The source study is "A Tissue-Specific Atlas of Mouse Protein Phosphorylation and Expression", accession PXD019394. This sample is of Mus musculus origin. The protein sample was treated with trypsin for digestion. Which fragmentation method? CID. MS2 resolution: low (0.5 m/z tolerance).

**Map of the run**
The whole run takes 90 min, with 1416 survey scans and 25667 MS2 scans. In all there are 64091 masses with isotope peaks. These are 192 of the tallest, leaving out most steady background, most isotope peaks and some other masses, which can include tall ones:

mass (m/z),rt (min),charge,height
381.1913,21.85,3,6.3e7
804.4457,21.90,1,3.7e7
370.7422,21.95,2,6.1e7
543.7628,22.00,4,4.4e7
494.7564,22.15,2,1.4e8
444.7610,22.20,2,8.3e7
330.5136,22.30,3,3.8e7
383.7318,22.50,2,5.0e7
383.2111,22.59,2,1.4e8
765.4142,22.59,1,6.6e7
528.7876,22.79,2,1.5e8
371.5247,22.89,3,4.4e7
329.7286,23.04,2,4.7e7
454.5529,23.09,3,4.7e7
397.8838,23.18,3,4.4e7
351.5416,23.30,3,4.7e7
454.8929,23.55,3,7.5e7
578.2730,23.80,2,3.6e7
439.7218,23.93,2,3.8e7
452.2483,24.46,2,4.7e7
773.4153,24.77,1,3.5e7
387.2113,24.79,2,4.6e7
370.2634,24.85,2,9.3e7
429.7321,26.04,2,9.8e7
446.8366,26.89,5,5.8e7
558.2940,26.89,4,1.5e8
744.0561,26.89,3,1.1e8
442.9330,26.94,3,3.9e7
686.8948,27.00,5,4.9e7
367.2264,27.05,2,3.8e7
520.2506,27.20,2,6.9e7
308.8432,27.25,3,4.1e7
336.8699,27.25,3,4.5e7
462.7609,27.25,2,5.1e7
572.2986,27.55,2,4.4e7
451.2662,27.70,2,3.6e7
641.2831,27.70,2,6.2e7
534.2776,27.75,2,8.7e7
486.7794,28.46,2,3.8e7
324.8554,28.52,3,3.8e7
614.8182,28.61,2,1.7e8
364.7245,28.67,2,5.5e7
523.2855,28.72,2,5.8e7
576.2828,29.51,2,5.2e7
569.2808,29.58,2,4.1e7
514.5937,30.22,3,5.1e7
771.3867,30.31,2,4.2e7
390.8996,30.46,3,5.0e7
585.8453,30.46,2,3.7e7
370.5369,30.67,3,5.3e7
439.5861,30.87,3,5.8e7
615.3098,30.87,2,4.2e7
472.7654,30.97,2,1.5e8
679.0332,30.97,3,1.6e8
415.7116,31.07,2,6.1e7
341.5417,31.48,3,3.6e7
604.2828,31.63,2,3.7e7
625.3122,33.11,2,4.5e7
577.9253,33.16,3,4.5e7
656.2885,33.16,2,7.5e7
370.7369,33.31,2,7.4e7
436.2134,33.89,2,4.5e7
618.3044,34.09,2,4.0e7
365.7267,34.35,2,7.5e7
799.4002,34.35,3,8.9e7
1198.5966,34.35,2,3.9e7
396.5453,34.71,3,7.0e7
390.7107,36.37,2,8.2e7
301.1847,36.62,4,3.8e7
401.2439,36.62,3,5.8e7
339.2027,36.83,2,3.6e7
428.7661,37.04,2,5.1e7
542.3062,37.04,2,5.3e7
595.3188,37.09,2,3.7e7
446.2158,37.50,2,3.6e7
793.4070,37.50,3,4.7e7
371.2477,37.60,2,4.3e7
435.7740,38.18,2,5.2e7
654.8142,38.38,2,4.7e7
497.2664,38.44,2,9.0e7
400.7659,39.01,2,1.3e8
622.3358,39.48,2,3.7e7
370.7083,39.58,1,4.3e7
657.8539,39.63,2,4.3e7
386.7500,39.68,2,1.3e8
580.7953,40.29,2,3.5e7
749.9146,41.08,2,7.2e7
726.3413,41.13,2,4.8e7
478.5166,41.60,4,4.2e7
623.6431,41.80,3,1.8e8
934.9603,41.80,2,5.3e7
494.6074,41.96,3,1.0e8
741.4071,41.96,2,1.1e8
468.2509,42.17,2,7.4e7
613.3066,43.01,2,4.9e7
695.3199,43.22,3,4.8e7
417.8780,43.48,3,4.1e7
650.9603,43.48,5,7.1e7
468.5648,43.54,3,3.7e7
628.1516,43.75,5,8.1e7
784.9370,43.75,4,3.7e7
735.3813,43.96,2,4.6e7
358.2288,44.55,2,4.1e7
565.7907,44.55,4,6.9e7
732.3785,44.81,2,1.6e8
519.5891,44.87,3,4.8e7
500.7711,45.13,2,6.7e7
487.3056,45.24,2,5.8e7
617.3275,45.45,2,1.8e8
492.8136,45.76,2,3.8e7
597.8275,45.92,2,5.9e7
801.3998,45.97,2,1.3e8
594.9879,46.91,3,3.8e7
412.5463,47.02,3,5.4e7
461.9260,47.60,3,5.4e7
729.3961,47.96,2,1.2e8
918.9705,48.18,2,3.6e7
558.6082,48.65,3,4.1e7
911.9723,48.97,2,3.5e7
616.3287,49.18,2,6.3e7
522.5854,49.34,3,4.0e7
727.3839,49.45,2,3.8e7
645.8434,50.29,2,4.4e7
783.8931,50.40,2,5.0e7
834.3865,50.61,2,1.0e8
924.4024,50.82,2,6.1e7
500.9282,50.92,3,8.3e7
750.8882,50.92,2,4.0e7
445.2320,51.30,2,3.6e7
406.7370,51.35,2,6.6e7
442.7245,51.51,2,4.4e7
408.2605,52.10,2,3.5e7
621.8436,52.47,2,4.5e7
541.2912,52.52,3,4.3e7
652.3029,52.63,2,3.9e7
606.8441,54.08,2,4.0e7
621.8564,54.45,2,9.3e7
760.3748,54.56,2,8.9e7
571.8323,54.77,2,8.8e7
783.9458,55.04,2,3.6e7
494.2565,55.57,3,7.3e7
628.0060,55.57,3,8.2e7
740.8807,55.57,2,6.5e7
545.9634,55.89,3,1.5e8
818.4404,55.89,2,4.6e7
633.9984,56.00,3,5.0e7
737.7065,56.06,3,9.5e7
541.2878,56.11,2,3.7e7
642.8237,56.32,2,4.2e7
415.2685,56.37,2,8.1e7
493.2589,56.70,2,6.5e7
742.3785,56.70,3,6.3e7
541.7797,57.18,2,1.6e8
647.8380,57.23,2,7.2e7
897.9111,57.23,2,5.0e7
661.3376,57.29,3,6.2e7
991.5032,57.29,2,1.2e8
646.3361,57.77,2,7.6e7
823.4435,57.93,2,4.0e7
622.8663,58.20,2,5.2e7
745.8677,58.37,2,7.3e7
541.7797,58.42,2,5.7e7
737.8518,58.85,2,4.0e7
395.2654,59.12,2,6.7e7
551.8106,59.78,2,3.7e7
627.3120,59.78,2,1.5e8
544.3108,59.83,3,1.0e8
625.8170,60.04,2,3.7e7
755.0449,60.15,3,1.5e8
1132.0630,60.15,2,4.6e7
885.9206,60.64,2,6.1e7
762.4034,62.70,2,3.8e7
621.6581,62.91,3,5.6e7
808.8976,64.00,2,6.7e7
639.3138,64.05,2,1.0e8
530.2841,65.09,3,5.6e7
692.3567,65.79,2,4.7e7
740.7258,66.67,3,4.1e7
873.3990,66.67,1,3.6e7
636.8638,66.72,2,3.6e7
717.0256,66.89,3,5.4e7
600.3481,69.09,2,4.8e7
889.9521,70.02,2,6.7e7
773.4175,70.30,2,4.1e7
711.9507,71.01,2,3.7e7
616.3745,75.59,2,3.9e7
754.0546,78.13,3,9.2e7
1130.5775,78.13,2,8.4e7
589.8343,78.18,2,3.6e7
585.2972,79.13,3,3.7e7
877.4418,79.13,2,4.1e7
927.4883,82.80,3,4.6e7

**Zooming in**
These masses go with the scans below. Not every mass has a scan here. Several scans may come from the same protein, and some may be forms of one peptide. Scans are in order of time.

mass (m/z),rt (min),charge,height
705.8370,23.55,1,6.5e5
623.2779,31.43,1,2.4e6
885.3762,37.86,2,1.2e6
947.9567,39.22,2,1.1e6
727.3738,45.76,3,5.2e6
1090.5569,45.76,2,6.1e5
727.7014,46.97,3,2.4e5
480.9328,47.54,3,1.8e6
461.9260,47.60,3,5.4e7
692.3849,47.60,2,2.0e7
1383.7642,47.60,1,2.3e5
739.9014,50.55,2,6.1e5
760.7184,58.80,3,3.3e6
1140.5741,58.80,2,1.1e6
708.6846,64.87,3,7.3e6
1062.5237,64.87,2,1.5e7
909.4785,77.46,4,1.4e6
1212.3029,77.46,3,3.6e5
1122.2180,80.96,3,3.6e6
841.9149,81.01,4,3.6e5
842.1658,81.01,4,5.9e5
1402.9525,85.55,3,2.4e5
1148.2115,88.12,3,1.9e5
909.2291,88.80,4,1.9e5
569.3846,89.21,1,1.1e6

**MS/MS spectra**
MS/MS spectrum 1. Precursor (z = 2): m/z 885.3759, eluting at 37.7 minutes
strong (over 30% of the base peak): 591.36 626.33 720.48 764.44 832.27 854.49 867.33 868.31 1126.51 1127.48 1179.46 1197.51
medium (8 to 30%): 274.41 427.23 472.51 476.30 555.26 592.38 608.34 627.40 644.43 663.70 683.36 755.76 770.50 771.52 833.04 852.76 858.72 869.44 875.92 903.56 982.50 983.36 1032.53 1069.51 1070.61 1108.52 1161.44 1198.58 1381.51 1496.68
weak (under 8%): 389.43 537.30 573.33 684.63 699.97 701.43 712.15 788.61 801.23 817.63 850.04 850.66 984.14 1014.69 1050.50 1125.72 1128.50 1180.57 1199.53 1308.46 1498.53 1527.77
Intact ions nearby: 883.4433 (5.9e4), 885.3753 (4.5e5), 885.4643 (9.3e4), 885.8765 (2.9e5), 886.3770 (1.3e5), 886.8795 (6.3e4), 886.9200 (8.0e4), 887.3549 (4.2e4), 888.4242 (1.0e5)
Peaks accounted for: 274.41 y2 +VR | 389.43 y3 +D | 476.30 y4 +S | 591.36 y5 +N(+0.98) | 720.48 y6 +E | 867.33 y7 +F | 982.50 y8 +D | 1069.51 y9 +S | 1126.51 y10 +G | 1197.51 y11 +A | 663.70 y12(2+) +Q | 1527.77 y14 +SD | 764.44 y14(2+) | 644.43 b6 | 701.43 b7 +G | 788.61 b8 +S | 903.56 b9 +D | 1050.50 b10 +F | 1179.46 b11 +E | 1381.51 b13 +N(+0.98)S | 1496.68 b14 +D | 1108.52 y10-H2O | 1308.46 y12-NH3 | 427.23 b4-H2O | 555.26 b5-H2O | 626.33 b6-H2O | 683.36 b7-H2O | 770.50 b8-H2O | 1032.53 b10-H2O | 1161.44 b11-H2O | 592.38 y5 13C | 771.52 b8-H2O 13C | 868.31 y7 13C | 983.36 y8 13C | 1070.61 y9 13C | 1127.48 y10 13C | 1198.58 y11 13C
Rank 1: ELSDQAGSDFEN(+0.98)SDVR - 98%

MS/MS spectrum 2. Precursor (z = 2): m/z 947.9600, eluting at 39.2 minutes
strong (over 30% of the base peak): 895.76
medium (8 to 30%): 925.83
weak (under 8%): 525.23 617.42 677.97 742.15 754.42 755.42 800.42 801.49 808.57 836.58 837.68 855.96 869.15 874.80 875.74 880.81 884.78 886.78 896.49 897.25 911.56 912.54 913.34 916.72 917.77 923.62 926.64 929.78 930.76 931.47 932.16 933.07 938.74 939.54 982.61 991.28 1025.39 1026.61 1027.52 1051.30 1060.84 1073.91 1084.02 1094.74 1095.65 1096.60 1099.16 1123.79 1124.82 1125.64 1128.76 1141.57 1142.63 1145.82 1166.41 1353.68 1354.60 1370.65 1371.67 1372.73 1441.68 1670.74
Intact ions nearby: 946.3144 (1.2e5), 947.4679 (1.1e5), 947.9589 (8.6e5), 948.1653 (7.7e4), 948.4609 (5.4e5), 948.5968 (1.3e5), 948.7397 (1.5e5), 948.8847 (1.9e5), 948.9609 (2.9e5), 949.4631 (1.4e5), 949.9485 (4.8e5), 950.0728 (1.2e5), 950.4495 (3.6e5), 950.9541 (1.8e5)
Peaks accounted for: 525.23 y5 | 754.42 y7 +NN(+0.98) | 1095.65 y10 +ILD | 800.42 b8 | 913.34 b9 +I | 1141.57 b11 +LD | 1370.65 b13 +NN(+0.98) | 896.49 b9-NH3 | 755.42 y7 13C | 801.49 b8 13C | 1096.60 y10 13C | 1142.63 b11 13C | 1371.67 b13 13C
Rank 1: KPEVSGSDILDNN(+0.98)GTYGK - 85%

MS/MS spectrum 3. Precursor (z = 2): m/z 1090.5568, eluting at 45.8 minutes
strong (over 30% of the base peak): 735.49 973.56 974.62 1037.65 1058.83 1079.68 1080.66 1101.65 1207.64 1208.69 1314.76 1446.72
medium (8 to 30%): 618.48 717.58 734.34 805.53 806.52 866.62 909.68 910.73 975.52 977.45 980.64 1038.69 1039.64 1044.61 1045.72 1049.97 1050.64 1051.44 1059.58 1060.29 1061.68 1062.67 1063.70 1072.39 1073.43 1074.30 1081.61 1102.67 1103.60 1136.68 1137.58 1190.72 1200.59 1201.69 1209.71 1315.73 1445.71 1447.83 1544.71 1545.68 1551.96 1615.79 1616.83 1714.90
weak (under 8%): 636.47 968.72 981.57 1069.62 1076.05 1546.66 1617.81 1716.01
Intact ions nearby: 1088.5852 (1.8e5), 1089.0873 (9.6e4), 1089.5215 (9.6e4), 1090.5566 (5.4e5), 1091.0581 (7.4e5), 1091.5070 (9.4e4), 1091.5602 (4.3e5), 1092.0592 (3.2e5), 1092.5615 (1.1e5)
Peaks accounted for: 734.34 y7 | 805.53 y8 +A | 973.56 y10 +PA | 1044.61 y11 +A | 1101.65 y12 +G | 1200.59 y13 +V | 1314.76 y14 +N | 1445.71 y15 +M | 1544.71 y16 +V | 1615.79 y17 +A | 1714.90 y18 +V | 636.47 b7 | 735.49 b8 +V | 866.62 b9 +M | 980.64 b10 +N | 1079.68 b11 +V | 1136.68 b12 +G | 1207.64 b13 +A | 1446.72 b16 +PAA | 618.48 b7-H2O | 717.58 b8-H2O | 1061.68 b11-H2O | 1190.72 b13-NH3 | 974.62 y10 13C | 981.57 b10 13C | 1045.72 y11 13C | 1080.66 b11 13C | 1102.67 y12 13C | 1201.69 y13 13C | 1208.69 b13 13C | 1315.73 y14 13C | 1447.83 b16 13C | 1545.68 y16 13C | 1616.83 y17 13C | 1716.01 y18 13C
Rank 1: GGLHTVAVMNVGAPAAGM(+15.99)NAAVR - 99%

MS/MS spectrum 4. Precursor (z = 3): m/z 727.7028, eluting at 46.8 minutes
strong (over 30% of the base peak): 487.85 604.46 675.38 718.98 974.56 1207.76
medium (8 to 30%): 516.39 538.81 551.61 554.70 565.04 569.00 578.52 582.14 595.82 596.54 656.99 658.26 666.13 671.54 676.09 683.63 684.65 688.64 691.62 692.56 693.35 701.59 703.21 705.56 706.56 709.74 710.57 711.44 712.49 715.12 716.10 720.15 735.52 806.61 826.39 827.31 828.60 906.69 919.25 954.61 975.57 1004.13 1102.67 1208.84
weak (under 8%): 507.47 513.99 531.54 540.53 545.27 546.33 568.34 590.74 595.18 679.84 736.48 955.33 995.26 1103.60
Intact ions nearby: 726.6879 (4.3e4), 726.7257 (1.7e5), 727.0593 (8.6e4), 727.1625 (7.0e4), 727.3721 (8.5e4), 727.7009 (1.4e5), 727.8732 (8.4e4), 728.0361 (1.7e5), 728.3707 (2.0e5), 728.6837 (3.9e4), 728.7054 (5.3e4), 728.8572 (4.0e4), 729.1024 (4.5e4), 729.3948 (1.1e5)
Peaks accounted for: 974.56 y10 | 487.85 y10(2+) | 1102.67 y12 +GA | 658.26 y14(2+) +NV | 540.53 b11(2+) | 569.00 b12(2+) +G | 1207.76 b13 +A | 604.46 b13(2+) | 688.64 b15(2+) +PA | 919.25 b20(2+) | 954.61 b21(2+) +A | 1004.13 b22(2+) +V | 735.52 b8 or y7 | 975.57 y10 13C | 1103.60 y12 13C | 1208.84 b13 13C
Rank 1: GGLHTVAVMNVGAPAAGM(+15.99)N(+0.98)AAVR - 90%

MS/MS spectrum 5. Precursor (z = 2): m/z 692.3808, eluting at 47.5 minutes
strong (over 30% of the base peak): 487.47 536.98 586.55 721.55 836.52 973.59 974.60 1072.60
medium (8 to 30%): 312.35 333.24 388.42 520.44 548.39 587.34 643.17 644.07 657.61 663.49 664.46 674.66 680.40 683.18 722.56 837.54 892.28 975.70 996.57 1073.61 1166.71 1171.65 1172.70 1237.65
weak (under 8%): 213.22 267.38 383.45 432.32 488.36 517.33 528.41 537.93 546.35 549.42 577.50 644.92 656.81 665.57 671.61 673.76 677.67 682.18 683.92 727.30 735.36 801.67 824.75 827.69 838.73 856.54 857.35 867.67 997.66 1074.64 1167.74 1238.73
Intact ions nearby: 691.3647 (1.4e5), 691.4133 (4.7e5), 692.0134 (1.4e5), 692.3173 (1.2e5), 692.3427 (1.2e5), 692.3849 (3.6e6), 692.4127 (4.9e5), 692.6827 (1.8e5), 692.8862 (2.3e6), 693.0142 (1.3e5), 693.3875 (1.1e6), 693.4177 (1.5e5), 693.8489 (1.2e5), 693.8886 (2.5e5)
Peaks accounted for: 388.42 y4 | 517.33 y5 +E | 664.46 y6 +F | 721.55 y7 +G | 836.52 y8 +D | 973.59 y9 +H | 487.47 y9(2+) | 1072.60 y10 +V | 536.98 y10(2+) | 1171.65 y11 +V | 586.55 y11(2+) | 643.17 y12(2+) +L | 213.22 b2 +VL | 312.35 b3 +V | 548.39 b5 +VH | 663.49 b6 +D | 867.67 b8 +GF | 996.57 b9 +E | 1166.71 b11 +GL | 1237.65 b12 +A | 383.45 a4 | 520.44 a5 | 549.42 b5 13C | 722.56 y7 13C | 837.54 y8 13C | 974.60 y9 13C | 997.66 b9 13C | 1073.61 y10 13C | 1167.74 b11 13C | 1238.73 b12 13C
Rank 1: VLVVHDGFEGLAK - 90%

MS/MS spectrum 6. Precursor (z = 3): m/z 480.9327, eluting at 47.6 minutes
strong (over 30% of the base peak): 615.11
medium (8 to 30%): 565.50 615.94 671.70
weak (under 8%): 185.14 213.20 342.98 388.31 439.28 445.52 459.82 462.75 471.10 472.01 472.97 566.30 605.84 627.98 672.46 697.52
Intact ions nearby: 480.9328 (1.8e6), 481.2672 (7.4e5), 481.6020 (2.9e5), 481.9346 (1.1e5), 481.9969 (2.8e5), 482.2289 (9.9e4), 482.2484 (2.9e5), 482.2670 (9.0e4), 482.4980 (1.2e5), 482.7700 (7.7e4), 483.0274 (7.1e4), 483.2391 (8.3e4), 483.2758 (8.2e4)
Peaks accounted for: 565.50 y10(2+) | 615.11 y11(2+) +V | 671.70 y12(2+) +L | 213.20 b2 +VL | 462.75 b8(2+) | 185.14 a2
Rank 1: VLVVH(+57.02)DGFEGLAK - 45%; else VLVVHD(+57.02)GFEGLAK - 25%
The fragments leave the site open.

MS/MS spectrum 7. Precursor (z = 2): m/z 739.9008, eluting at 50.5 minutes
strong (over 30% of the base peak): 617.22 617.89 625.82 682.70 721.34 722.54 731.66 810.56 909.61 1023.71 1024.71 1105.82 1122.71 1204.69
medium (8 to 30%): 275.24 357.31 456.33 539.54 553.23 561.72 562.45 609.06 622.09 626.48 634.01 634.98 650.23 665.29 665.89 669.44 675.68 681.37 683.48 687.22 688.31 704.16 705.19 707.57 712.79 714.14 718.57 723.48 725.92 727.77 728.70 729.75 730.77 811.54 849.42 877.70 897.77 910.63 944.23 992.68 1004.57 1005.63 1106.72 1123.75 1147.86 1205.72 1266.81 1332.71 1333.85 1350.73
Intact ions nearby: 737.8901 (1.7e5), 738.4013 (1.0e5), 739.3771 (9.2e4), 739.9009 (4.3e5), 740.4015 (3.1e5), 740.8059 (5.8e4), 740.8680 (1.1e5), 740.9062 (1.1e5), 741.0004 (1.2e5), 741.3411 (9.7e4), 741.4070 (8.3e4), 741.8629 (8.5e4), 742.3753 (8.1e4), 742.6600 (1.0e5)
Peaks accounted for: 275.24 y2 +QK | 681.37 y5 +H(+57.02)LV | 810.56 y6 +E | 909.61 y7 +V | 1023.71 y8 +N | 1122.71 y9 +V | 625.82 y10(2+) +Q | 682.70 y11(2+) +L | 357.31 b3 +DLQ | 456.33 b4 +V | 669.44 b6 +NV | 992.68 b8 +EH(+57.02) | 1204.69 b10 +LV | 1332.71 b11 +Q | 1005.63 y8-H2O | 811.54 y6 13C | 910.63 y7 13C | 1024.71 y8 13C | 1123.75 y9 13C | 1205.72 b10 13C | 1333.85 b11 13C
Rank 1: DLQVNVEH(+57.02)LVQK - 70%

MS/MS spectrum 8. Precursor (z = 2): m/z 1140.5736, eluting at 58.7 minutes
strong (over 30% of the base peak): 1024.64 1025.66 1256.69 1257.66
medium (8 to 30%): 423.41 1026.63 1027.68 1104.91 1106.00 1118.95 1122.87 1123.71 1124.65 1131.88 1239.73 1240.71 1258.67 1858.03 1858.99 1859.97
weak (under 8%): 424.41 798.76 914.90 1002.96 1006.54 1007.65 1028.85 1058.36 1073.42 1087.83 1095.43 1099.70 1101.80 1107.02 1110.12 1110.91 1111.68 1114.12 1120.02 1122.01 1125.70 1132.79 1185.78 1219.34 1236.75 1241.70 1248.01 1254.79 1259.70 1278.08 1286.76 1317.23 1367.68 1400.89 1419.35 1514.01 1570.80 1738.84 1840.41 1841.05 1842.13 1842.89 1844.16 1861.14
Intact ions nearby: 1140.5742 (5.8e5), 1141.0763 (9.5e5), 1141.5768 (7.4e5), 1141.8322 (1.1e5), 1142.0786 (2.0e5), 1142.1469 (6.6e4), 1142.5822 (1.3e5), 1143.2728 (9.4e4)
Peaks accounted for: 423.41 y3 +TFR | 1024.64 y10 | 1738.84 y17 | 1027.68 b9 | 1256.69 b12 +GGD | 1400.89 b14 +GS | 1514.01 b15 +L | 1858.03 b19 | 1006.54 y10-H2O | 1007.65 y10-NH3 | 1239.73 b12-NH3 | 1841.05 b19-NH3 | 1131.88 precursor-H2O(2+) | 424.41 y3 13C | 1025.66 y10 13C | 1028.85 b9 13C | 1240.71 b12-NH3 13C | 1257.66 b12 13C | 1842.13 b19-NH3 13C | 1858.99 b19 13C
Rank 1: RGITNLC(+57.02)VIGGDGSLTGADTFR - 90%

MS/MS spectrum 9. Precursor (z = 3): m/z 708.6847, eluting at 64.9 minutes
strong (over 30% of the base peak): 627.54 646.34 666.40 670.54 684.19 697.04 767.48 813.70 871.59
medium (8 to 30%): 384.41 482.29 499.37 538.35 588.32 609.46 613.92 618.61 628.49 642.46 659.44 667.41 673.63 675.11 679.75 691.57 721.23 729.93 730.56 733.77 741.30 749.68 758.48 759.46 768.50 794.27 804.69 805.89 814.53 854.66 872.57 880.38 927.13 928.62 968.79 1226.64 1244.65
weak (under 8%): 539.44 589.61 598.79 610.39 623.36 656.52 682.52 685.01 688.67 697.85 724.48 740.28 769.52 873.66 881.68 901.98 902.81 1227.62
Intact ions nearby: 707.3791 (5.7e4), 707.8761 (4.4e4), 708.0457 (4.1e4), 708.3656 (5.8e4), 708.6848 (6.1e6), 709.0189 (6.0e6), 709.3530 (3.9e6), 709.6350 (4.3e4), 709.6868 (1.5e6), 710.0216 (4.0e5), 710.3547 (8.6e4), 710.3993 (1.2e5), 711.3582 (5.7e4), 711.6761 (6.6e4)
Peaks accounted for: 538.35 y4 | 609.46 y5 +A | 666.40 y6 +G | 767.48 y7 +T | 384.41 y7(2+) | 598.79 y12(2+) | 627.54 y13(2+) +G | 684.19 y14(2+) +I | 733.77 y15(2+) +V | 813.70 y16(2+) +C(+57.02) | 927.13 y18(2+) +NL | 499.37 b5 | 659.44 b6 +C(+57.02) | 758.48 b7 +V | 871.59 b8 +I | 928.62 b9 +G | 1244.65 b13 | 679.75 b14(2+) +L | 729.93 b15(2+) +T | 794.27 b17(2+) +GA | 901.98 b19(2+) +DT | 675.11 y14-H2O(2+) | 724.48 y15-H2O(2+) | 642.46 b6-NH3 | 1226.64 b13-H2O | 613.92 b13-H2O(2+) | 670.54 b14-H2O(2+) | 749.68 b16-H2O(2+) | 539.44 y4 13C | 610.39 y5 13C | 667.41 y6 13C | 759.46 b7 13C | 768.50 y7 13C | 872.57 b8 13C
Rank 1: GITNLC(+57.02)VIGGDGSLTGADTFR - 99%

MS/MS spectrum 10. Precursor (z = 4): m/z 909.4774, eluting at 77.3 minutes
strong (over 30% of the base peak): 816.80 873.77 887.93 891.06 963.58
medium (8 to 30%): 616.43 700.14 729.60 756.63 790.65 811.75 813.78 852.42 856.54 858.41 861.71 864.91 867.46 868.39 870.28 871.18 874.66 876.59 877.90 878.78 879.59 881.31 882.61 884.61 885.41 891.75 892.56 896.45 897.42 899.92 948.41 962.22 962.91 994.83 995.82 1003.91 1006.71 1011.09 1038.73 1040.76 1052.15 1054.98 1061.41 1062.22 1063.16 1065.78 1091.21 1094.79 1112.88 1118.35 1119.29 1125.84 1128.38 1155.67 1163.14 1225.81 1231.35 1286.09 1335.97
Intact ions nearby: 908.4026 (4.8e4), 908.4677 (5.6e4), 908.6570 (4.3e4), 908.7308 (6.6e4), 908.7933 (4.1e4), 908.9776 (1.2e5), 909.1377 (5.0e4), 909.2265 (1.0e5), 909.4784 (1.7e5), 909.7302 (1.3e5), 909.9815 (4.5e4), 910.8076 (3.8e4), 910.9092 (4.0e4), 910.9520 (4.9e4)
Peaks accounted for: 616.43 y6 | 729.60 y7 +I | 876.59 y8 +F | 963.58 y9 +S | 948.41 y17(2+) | 1118.35 y20(2+) +INI | 1231.35 y22(2+) +II | 700.14 b13(2+) | 756.63 b14(2+) +I | 813.78 b15(2+) +N | 870.28 b16(2+) +I | 1335.97 b24(2+) | 891.06 b24(3+) | 1038.73 b19(2+) or y28(3+)
Rank 1: SYTPAKPSQLVIIINIYSSEHDNVSFITDPGVK as its M+2 isotope - 80%; else SYTPAKPSQLVIIINIYSSEHDN(+0.98)VSFITDPGVK as its M+1 isotope - 10%
Either deamidation, or the instrument picked a heavier isotope.

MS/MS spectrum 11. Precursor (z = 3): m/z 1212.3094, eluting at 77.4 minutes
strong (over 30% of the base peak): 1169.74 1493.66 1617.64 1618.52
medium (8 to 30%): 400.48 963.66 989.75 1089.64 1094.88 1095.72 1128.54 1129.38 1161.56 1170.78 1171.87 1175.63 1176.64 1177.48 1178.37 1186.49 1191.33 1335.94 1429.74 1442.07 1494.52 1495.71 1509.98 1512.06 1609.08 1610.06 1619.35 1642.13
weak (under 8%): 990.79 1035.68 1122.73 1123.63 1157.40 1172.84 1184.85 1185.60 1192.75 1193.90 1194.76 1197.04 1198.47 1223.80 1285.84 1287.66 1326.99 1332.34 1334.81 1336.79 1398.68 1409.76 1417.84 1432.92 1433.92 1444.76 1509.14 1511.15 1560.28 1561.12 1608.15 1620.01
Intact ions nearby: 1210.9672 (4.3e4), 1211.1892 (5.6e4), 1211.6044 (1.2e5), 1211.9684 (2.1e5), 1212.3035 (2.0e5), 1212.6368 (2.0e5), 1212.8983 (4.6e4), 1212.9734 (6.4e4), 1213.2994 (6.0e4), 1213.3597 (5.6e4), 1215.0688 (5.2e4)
Peaks accounted for: 400.48 y4 | 963.66 y9 | 1176.64 y11 +NV | 1493.66 y27(2+) | 1128.54 y31(3+) | 1285.84 b12 | 1512.06 b14 +II | 1335.94 b24(2+) | 1617.64 b29(2+) | 1326.99 b24-H2O(2+)
Rank 1: SYTPAKPSQLVIIINIYSSEHDNVSFITDPGVK as its M+2 isotope - 50%; else SYTPAKPSQLVIIINIYSSEHDN(+0.98)VSFITDPGVK as its M+1 isotope - 30%; else SYTPAKPSQLVIIIN(+0.98)IYSSEHDNVSFITDPGVK as its M+1 isotope - 10%
Either deamidation, or the instrument picked a heavier isotope.

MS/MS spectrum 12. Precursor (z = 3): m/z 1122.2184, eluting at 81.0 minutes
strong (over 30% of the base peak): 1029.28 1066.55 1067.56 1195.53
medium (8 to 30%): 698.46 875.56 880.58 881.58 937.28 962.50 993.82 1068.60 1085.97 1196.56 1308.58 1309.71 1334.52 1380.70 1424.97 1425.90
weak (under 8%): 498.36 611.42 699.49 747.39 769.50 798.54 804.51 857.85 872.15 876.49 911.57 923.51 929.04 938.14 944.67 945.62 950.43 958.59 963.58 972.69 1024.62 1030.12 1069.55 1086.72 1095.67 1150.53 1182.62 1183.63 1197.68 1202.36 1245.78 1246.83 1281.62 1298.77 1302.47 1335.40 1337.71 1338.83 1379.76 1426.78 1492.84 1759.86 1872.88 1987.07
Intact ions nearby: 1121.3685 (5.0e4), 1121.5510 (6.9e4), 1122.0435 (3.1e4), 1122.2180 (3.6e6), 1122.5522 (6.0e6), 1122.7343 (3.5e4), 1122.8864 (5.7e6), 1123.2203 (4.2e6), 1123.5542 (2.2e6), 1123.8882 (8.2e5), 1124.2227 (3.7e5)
Peaks accounted for: 498.36 y3 +YC(+57.02)R | 611.42 y4 +I | 698.46 y5 +S | 769.50 y6 +A | 1066.55 y9 +PEA | 1195.53 y10 +E | 1308.58 y11 +L | 1379.76 y12 +A | 1492.84 y13 +I | 1202.36 y21(2+) | 1245.78 y22(2+) +S | 1337.71 y24(2+) +LA | 804.51 b8 | 875.56 b9 +A | 962.50 b10 +S | 1302.47 b13 +PEN | 1759.86 b17 | 880.58 b17(2+) | 1872.88 b18 +I | 937.28 b18(2+) | 993.82 b19(2+) +I | 1029.28 b20(2+) +A | 1085.97 b21(2+) +L | 1298.77 b25(2+) | 1334.52 b26(2+) +A | 945.62 b10-NH3 | 699.49 y5 13C | 876.49 b9 13C | 963.58 b10 13C | 1067.56 y9 13C | 1196.56 y10 13C | 1309.71 y11 13C
Rank 1: EAAYQAGLASPENSEQLIIALEPEAASIYC(+57.02)R - 99%

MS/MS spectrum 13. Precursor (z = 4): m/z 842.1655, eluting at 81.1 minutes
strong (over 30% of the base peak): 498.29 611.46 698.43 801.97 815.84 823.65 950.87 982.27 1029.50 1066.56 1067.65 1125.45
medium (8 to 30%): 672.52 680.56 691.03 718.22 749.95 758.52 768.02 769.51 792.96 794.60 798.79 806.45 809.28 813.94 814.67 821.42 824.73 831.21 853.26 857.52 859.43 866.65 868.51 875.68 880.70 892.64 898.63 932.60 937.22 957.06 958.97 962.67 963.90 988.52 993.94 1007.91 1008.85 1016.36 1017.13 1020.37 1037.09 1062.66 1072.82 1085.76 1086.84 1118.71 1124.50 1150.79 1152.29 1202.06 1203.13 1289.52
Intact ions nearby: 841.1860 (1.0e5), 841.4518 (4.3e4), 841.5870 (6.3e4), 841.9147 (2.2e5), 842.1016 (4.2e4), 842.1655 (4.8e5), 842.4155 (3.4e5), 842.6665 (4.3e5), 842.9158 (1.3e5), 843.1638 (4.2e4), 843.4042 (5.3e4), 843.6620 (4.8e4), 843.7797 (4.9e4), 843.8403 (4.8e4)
Peaks accounted for: 498.29 y3 +YC(+57.02)R | 611.46 y4 +I | 698.43 y5 +S | 769.51 y6 +A | 1066.56 y9 +PEA | 988.52 y17(2+) | 880.70 b17(2+) | 937.22 b18(2+) +I | 1029.50 b20(2+) +IA | 1085.76 b21(2+) +L | 857.52 b9-H2O | 1067.65 y9 13C
Rank 1: EAAYQAGLASPENSEQLIIALEPEAASIYC(+57.02)R as its M+1 isotope - 40%; else EAAYQAGLASPEN(+0.98)SEQLIIALEPEAASIYC(+57.02)R - 40%
Either deamidation, or the instrument picked a heavier isotope.

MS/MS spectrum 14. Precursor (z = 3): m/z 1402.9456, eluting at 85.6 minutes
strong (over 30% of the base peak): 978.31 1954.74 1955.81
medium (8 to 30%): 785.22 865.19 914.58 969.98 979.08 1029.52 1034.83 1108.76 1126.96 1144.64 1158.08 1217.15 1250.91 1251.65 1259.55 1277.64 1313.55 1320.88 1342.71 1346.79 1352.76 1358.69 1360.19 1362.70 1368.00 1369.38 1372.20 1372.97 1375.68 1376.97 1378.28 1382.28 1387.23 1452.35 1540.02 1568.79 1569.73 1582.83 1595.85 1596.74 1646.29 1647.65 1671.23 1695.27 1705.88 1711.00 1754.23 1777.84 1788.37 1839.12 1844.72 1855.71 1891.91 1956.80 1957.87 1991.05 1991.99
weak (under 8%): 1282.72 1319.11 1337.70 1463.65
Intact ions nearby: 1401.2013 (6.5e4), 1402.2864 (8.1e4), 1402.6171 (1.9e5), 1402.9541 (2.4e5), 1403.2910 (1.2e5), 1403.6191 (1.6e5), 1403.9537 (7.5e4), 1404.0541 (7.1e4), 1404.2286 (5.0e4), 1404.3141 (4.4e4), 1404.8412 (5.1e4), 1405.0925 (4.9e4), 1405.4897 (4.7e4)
Peaks accounted for: 1029.52 y7 | 1144.64 y8 +D | 1259.55 y9 +D | 1568.79 y12 +PPD | 978.31 y15(2+) +PEC(+57.02) | 1250.91 y19(2+) | 1372.20 y22(2+) +GAD | 1452.35 y23(2+) +C(+57.02) | 1595.85 y26(2+) +SLS | 1646.29 y27(2+) +T | 1844.72 y31(2+) | 914.58 b8 | 1705.88 b16 | 1891.91 b17 +W | 1991.05 b18 +V | 1319.11 b23(2+) | 1368.00 b24(2+) +P | 1358.69 b24-H2O(2+) | 1954.74 y33(2+) or y15 | 1569.73 y12 13C | 1991.99 b18 13C
Rank 1: HC(+57.02)GYLALVTSLSC(+57.02)GADWVFIPEC(+57.02)PPDDDWEEHLC(+57.02)R as its M+2 isotope - 99%

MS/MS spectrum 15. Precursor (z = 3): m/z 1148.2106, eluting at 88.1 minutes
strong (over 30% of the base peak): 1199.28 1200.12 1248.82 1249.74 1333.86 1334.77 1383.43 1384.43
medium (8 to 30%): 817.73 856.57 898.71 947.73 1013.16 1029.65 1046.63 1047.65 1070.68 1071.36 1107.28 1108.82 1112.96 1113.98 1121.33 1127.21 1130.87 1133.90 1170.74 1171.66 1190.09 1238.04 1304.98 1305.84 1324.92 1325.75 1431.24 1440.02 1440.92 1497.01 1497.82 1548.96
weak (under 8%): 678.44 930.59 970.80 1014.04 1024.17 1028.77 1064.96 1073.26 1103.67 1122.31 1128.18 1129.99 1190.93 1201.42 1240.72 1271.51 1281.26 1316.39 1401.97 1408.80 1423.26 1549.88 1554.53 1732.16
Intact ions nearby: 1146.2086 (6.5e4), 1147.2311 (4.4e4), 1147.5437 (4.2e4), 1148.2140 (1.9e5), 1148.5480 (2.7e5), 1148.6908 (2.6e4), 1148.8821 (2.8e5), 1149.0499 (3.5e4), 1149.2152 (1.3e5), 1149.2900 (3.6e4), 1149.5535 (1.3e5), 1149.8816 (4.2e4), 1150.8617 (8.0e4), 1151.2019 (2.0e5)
Peaks accounted for: 856.57 y8 | 898.71 y16(2+) | 1013.16 y18(2+) +ND | 1127.21 y20(2+) +ID | 1170.74 y21(2+) +S | 1199.28 y22(2+) +G | 1248.82 y23(2+) +V | 1333.86 y25(2+) +GL | 1383.43 y26(2+) +V | 1440.02 y27(2+) +I | 1497.01 y28(2+) +N | 678.44 b6 | 1046.63 b10 | 1103.67 b11 +G | 1238.04 b23(2+) | 1190.09 y22-H2O(2+) | 1324.92 y25-H2O(2+) | 930.59 b9-NH3 | 1028.77 b10-H2O | 1029.65 b10-NH3 | 1070.68 y10 or y19(2+) | 1047.65 b10 13C
Rank 1: SSYLNIVGLVGSIDNDFC(+71.04)GTDMTIGTDSALHR - 35%

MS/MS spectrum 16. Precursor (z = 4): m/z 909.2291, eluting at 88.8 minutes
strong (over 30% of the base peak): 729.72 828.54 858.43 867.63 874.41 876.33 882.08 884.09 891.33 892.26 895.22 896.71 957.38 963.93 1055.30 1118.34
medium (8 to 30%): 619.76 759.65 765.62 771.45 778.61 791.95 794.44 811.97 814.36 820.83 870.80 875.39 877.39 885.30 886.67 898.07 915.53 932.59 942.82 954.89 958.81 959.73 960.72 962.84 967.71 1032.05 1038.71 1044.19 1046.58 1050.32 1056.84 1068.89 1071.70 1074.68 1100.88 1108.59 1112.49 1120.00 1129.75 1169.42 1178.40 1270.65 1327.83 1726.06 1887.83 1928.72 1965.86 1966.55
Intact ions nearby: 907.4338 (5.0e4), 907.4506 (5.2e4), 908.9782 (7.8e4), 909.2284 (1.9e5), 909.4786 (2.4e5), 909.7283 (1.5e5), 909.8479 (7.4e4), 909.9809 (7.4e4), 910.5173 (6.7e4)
Peaks accounted for: 729.72 y7 | 1118.34 y20(2+) | 1038.71 b19(2+) | 942.82 b17-H2O(2+) or b9-H2O | 963.93 y9 or y26(3+)
Rank 1: SYTPAKPSQLVIIINIYSSEHDNVSFITDPGVK as its M+1 isotope - 35%

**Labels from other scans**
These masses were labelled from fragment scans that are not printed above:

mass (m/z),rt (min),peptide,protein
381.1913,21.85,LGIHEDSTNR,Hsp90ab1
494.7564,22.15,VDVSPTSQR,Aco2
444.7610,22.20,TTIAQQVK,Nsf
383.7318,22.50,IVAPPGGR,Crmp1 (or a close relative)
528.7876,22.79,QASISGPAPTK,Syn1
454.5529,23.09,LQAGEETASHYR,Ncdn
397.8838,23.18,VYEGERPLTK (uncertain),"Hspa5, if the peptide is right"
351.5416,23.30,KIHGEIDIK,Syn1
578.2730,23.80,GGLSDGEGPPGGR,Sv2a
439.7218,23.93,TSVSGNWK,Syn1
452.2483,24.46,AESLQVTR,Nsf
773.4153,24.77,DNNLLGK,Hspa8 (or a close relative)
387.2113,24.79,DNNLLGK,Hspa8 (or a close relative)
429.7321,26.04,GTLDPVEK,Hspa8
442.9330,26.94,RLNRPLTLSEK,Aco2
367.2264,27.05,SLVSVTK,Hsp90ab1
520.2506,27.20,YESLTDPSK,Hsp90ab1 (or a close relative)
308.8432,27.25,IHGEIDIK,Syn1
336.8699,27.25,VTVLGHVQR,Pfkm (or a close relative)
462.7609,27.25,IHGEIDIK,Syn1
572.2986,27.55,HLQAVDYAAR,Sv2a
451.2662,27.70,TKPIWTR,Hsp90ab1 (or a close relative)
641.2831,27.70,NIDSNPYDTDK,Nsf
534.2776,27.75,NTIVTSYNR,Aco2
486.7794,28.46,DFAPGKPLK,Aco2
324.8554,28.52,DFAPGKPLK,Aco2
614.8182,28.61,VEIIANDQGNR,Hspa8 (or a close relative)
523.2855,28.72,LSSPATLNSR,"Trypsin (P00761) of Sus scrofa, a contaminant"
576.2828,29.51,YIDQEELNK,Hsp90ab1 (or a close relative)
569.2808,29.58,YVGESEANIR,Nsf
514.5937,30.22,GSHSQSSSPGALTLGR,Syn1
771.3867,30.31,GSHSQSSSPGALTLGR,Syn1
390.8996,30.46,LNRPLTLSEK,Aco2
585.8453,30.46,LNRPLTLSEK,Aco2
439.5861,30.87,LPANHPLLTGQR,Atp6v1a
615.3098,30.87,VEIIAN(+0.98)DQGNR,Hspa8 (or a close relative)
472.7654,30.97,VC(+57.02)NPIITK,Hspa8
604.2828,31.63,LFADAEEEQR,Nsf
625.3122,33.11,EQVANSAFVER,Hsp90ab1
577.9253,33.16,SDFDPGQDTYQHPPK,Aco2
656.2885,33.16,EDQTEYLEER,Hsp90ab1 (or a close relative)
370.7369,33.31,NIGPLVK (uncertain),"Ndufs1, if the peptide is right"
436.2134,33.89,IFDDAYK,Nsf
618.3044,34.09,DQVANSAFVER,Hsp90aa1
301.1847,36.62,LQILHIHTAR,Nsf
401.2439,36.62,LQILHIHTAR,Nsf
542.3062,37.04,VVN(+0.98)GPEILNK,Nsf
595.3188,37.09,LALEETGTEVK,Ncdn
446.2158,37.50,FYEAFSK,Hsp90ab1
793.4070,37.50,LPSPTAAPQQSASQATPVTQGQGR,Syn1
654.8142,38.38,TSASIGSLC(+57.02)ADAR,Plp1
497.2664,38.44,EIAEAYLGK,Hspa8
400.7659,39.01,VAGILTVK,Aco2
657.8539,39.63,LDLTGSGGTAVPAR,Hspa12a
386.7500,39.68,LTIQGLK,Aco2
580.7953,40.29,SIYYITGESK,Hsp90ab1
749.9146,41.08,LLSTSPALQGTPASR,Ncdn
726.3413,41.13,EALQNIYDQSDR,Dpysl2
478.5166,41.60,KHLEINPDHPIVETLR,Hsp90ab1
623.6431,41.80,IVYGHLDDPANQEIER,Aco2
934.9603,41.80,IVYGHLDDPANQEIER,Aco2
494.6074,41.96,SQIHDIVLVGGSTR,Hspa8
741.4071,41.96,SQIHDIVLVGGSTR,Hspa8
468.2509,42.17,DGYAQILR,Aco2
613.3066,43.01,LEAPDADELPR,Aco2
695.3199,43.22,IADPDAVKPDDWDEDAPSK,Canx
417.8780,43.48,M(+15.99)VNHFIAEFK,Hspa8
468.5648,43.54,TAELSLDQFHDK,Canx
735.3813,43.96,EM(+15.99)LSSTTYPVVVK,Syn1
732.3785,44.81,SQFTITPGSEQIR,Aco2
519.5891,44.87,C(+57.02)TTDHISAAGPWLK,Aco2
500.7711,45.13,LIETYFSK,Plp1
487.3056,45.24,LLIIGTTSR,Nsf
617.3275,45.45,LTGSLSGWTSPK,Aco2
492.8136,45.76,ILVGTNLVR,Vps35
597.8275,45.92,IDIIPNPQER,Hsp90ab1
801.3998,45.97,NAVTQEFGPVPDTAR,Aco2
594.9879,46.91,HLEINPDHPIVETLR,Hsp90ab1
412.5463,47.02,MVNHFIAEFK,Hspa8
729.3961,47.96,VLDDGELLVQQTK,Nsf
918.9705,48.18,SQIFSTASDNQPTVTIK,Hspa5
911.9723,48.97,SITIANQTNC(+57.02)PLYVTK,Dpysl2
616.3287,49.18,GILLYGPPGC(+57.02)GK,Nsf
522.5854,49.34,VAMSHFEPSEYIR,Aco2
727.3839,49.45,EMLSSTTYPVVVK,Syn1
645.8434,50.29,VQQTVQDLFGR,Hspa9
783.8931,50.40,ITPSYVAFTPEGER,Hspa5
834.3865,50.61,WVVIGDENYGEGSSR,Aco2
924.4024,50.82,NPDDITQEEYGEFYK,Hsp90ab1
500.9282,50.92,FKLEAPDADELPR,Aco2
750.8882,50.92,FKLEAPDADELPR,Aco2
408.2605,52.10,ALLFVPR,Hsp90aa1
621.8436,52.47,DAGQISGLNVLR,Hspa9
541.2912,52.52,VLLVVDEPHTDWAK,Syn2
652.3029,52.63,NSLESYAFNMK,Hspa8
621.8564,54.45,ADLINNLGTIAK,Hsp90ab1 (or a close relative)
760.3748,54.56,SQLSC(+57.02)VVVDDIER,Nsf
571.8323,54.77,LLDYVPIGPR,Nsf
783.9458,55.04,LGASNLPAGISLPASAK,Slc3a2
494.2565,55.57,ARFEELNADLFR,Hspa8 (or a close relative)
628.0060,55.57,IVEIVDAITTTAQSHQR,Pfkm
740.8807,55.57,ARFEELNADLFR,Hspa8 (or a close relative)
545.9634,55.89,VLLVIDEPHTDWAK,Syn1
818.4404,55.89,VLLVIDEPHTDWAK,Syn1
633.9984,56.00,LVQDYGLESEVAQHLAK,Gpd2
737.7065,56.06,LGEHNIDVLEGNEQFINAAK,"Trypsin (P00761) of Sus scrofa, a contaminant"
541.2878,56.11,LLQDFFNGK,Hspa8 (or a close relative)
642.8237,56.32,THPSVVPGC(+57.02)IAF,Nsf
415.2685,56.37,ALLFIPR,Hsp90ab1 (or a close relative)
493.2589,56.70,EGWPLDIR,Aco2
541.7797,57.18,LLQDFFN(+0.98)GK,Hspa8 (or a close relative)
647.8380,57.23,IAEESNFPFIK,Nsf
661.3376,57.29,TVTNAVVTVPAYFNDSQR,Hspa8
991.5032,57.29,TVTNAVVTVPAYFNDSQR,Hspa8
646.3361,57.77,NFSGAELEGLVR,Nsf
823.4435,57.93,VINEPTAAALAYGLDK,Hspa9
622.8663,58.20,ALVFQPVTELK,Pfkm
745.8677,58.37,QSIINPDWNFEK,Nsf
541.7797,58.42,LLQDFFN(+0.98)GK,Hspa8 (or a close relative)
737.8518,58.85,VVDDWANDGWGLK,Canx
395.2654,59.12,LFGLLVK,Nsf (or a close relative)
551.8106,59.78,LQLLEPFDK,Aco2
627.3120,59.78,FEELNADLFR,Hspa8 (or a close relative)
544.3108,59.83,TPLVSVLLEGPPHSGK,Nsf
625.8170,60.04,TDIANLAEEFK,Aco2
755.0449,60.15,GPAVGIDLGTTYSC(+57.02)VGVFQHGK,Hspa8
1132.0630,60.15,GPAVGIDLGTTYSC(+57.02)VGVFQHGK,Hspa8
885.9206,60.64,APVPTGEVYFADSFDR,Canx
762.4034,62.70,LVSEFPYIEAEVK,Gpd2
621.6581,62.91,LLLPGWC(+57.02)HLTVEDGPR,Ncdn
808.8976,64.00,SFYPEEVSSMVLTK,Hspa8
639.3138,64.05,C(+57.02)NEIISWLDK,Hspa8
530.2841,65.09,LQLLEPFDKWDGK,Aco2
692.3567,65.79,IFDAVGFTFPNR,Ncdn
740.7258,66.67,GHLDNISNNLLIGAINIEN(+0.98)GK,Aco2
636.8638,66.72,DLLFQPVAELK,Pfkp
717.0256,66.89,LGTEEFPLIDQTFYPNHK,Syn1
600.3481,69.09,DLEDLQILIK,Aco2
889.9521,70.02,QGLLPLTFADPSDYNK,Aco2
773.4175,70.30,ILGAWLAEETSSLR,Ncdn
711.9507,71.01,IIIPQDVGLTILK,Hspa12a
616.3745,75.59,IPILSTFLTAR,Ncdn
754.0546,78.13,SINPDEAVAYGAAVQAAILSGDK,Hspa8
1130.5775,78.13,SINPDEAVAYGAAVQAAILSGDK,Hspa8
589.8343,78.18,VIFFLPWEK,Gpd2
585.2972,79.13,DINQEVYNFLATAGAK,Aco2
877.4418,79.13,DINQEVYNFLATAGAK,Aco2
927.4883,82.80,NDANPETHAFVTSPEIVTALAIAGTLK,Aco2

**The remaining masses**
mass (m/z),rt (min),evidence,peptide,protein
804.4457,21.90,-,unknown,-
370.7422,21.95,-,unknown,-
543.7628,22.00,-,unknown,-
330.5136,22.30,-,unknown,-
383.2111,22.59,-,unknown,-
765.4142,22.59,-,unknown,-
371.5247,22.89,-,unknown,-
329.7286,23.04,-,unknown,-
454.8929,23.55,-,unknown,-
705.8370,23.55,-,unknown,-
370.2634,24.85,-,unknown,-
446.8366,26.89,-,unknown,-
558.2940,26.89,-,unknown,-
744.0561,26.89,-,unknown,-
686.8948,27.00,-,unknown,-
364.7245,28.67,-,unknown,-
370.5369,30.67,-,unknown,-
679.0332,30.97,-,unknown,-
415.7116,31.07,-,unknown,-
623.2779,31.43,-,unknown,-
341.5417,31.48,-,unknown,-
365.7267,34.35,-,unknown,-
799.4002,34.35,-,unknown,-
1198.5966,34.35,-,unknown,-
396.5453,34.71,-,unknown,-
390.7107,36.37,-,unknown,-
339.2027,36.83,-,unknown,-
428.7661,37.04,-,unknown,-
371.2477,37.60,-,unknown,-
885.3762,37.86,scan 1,ELSDQAGSDFEN(+0.98)SDVR,Hspa12a
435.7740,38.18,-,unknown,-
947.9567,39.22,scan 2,KPEVSGSDILDNN(+0.98)GTYGK,Prkcd
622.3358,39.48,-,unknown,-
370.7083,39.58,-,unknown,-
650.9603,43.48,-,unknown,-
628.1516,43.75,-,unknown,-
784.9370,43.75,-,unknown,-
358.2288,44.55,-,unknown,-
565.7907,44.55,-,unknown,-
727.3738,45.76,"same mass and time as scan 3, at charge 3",GGLHTVAVMNVGAPAAGM(+15.99)NAAVR,Pfkm
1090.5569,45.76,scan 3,GGLHTVAVMNVGAPAAGM(+15.99)NAAVR,Pfkm
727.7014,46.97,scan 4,GGLHTVAVMNVGAPAAGM(+15.99)N(+0.98)AAVR,Pfkm
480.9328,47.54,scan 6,VLVVH(+57.02)DGFEGLAK (only a guess),"Pfkm, if the peptide is right"
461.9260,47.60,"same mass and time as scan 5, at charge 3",VLVVHDGFEGLAK,Pfkm
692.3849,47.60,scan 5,VLVVHDGFEGLAK,Pfkm
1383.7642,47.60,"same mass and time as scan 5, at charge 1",VLVVHDGFEGLAK,Pfkm
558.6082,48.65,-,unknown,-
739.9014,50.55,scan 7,DLQVNVEH(+57.02)LVQK (uncertain),"Pfkm, if the peptide is right"
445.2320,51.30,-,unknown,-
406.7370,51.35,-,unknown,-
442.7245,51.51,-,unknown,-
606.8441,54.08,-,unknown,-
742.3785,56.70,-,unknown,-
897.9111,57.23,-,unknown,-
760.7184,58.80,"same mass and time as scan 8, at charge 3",RGITNLC(+57.02)VIGGDGSLTGADTFR,Pfkm
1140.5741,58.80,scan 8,RGITNLC(+57.02)VIGGDGSLTGADTFR,Pfkm
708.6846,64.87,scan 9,GITNLC(+57.02)VIGGDGSLTGADTFR,Pfkm
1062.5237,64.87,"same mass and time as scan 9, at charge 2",GITNLC(+57.02)VIGGDGSLTGADTFR,Pfkm
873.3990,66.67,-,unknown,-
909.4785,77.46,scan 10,SYTPAKPSQLVIIINIYSSEHDNVSFITDPGVK as its M+2 isotope (uncertain),Hspa12a
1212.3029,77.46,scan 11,SYTPAKPSQLVIIINIYSSEHDNVSFITDPGVK as its M+2 isotope (uncertain),Hspa12a
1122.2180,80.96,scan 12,EAAYQAGLASPENSEQLIIALEPEAASIYC(+57.02)R,Hspa12a
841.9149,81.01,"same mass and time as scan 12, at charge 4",EAAYQAGLASPENSEQLIIALEPEAASIYC(+57.02)R,Hspa12a
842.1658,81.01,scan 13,EAAYQAGLASPENSEQLIIALEPEAASIYC(+57.02)R as its M+1 isotope (only a guess),"Hspa12a, if the peptide is right"
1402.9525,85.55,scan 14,HC(+57.02)GYLALVTSLSC(+57.02)GADWVFIPEC(+57.02)PPDDDWEEHLC(+57.02)R as its M+2 isotope,Pfkm
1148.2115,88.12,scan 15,SSYLNIVGLVGSIDNDFC(+71.04)GTDMTIGTDSALHR (only a guess),"Pfkm, if the peptide is right"
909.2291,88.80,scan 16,SYTPAKPSQLVIIINIYSSEHDNVSFITDPGVK as its M+1 isotope (only a guess),"Hspa12a, if the peptide is right"
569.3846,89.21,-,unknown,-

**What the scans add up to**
- Scans 1, 10, 11 and 12: 3 peptides of Heat shock 70 kDa protein 12A (Hspa12a, Q8K0U4). These scans cover residues 183-198, 217-247 and 587-619 of its 675 residues. Scans 13 and 16 may belong here too.
- Scans 3, 4, 5, 8, 9 and 14: 5 peptides of ATP-dependent 6-phosphofructokinase, muscle type (Pfkm, P47857). These scans cover residues 108-129, 211-245, 398-420 and 433-445 of its 780 residues. Scans 6, 7 and 15 may belong here too.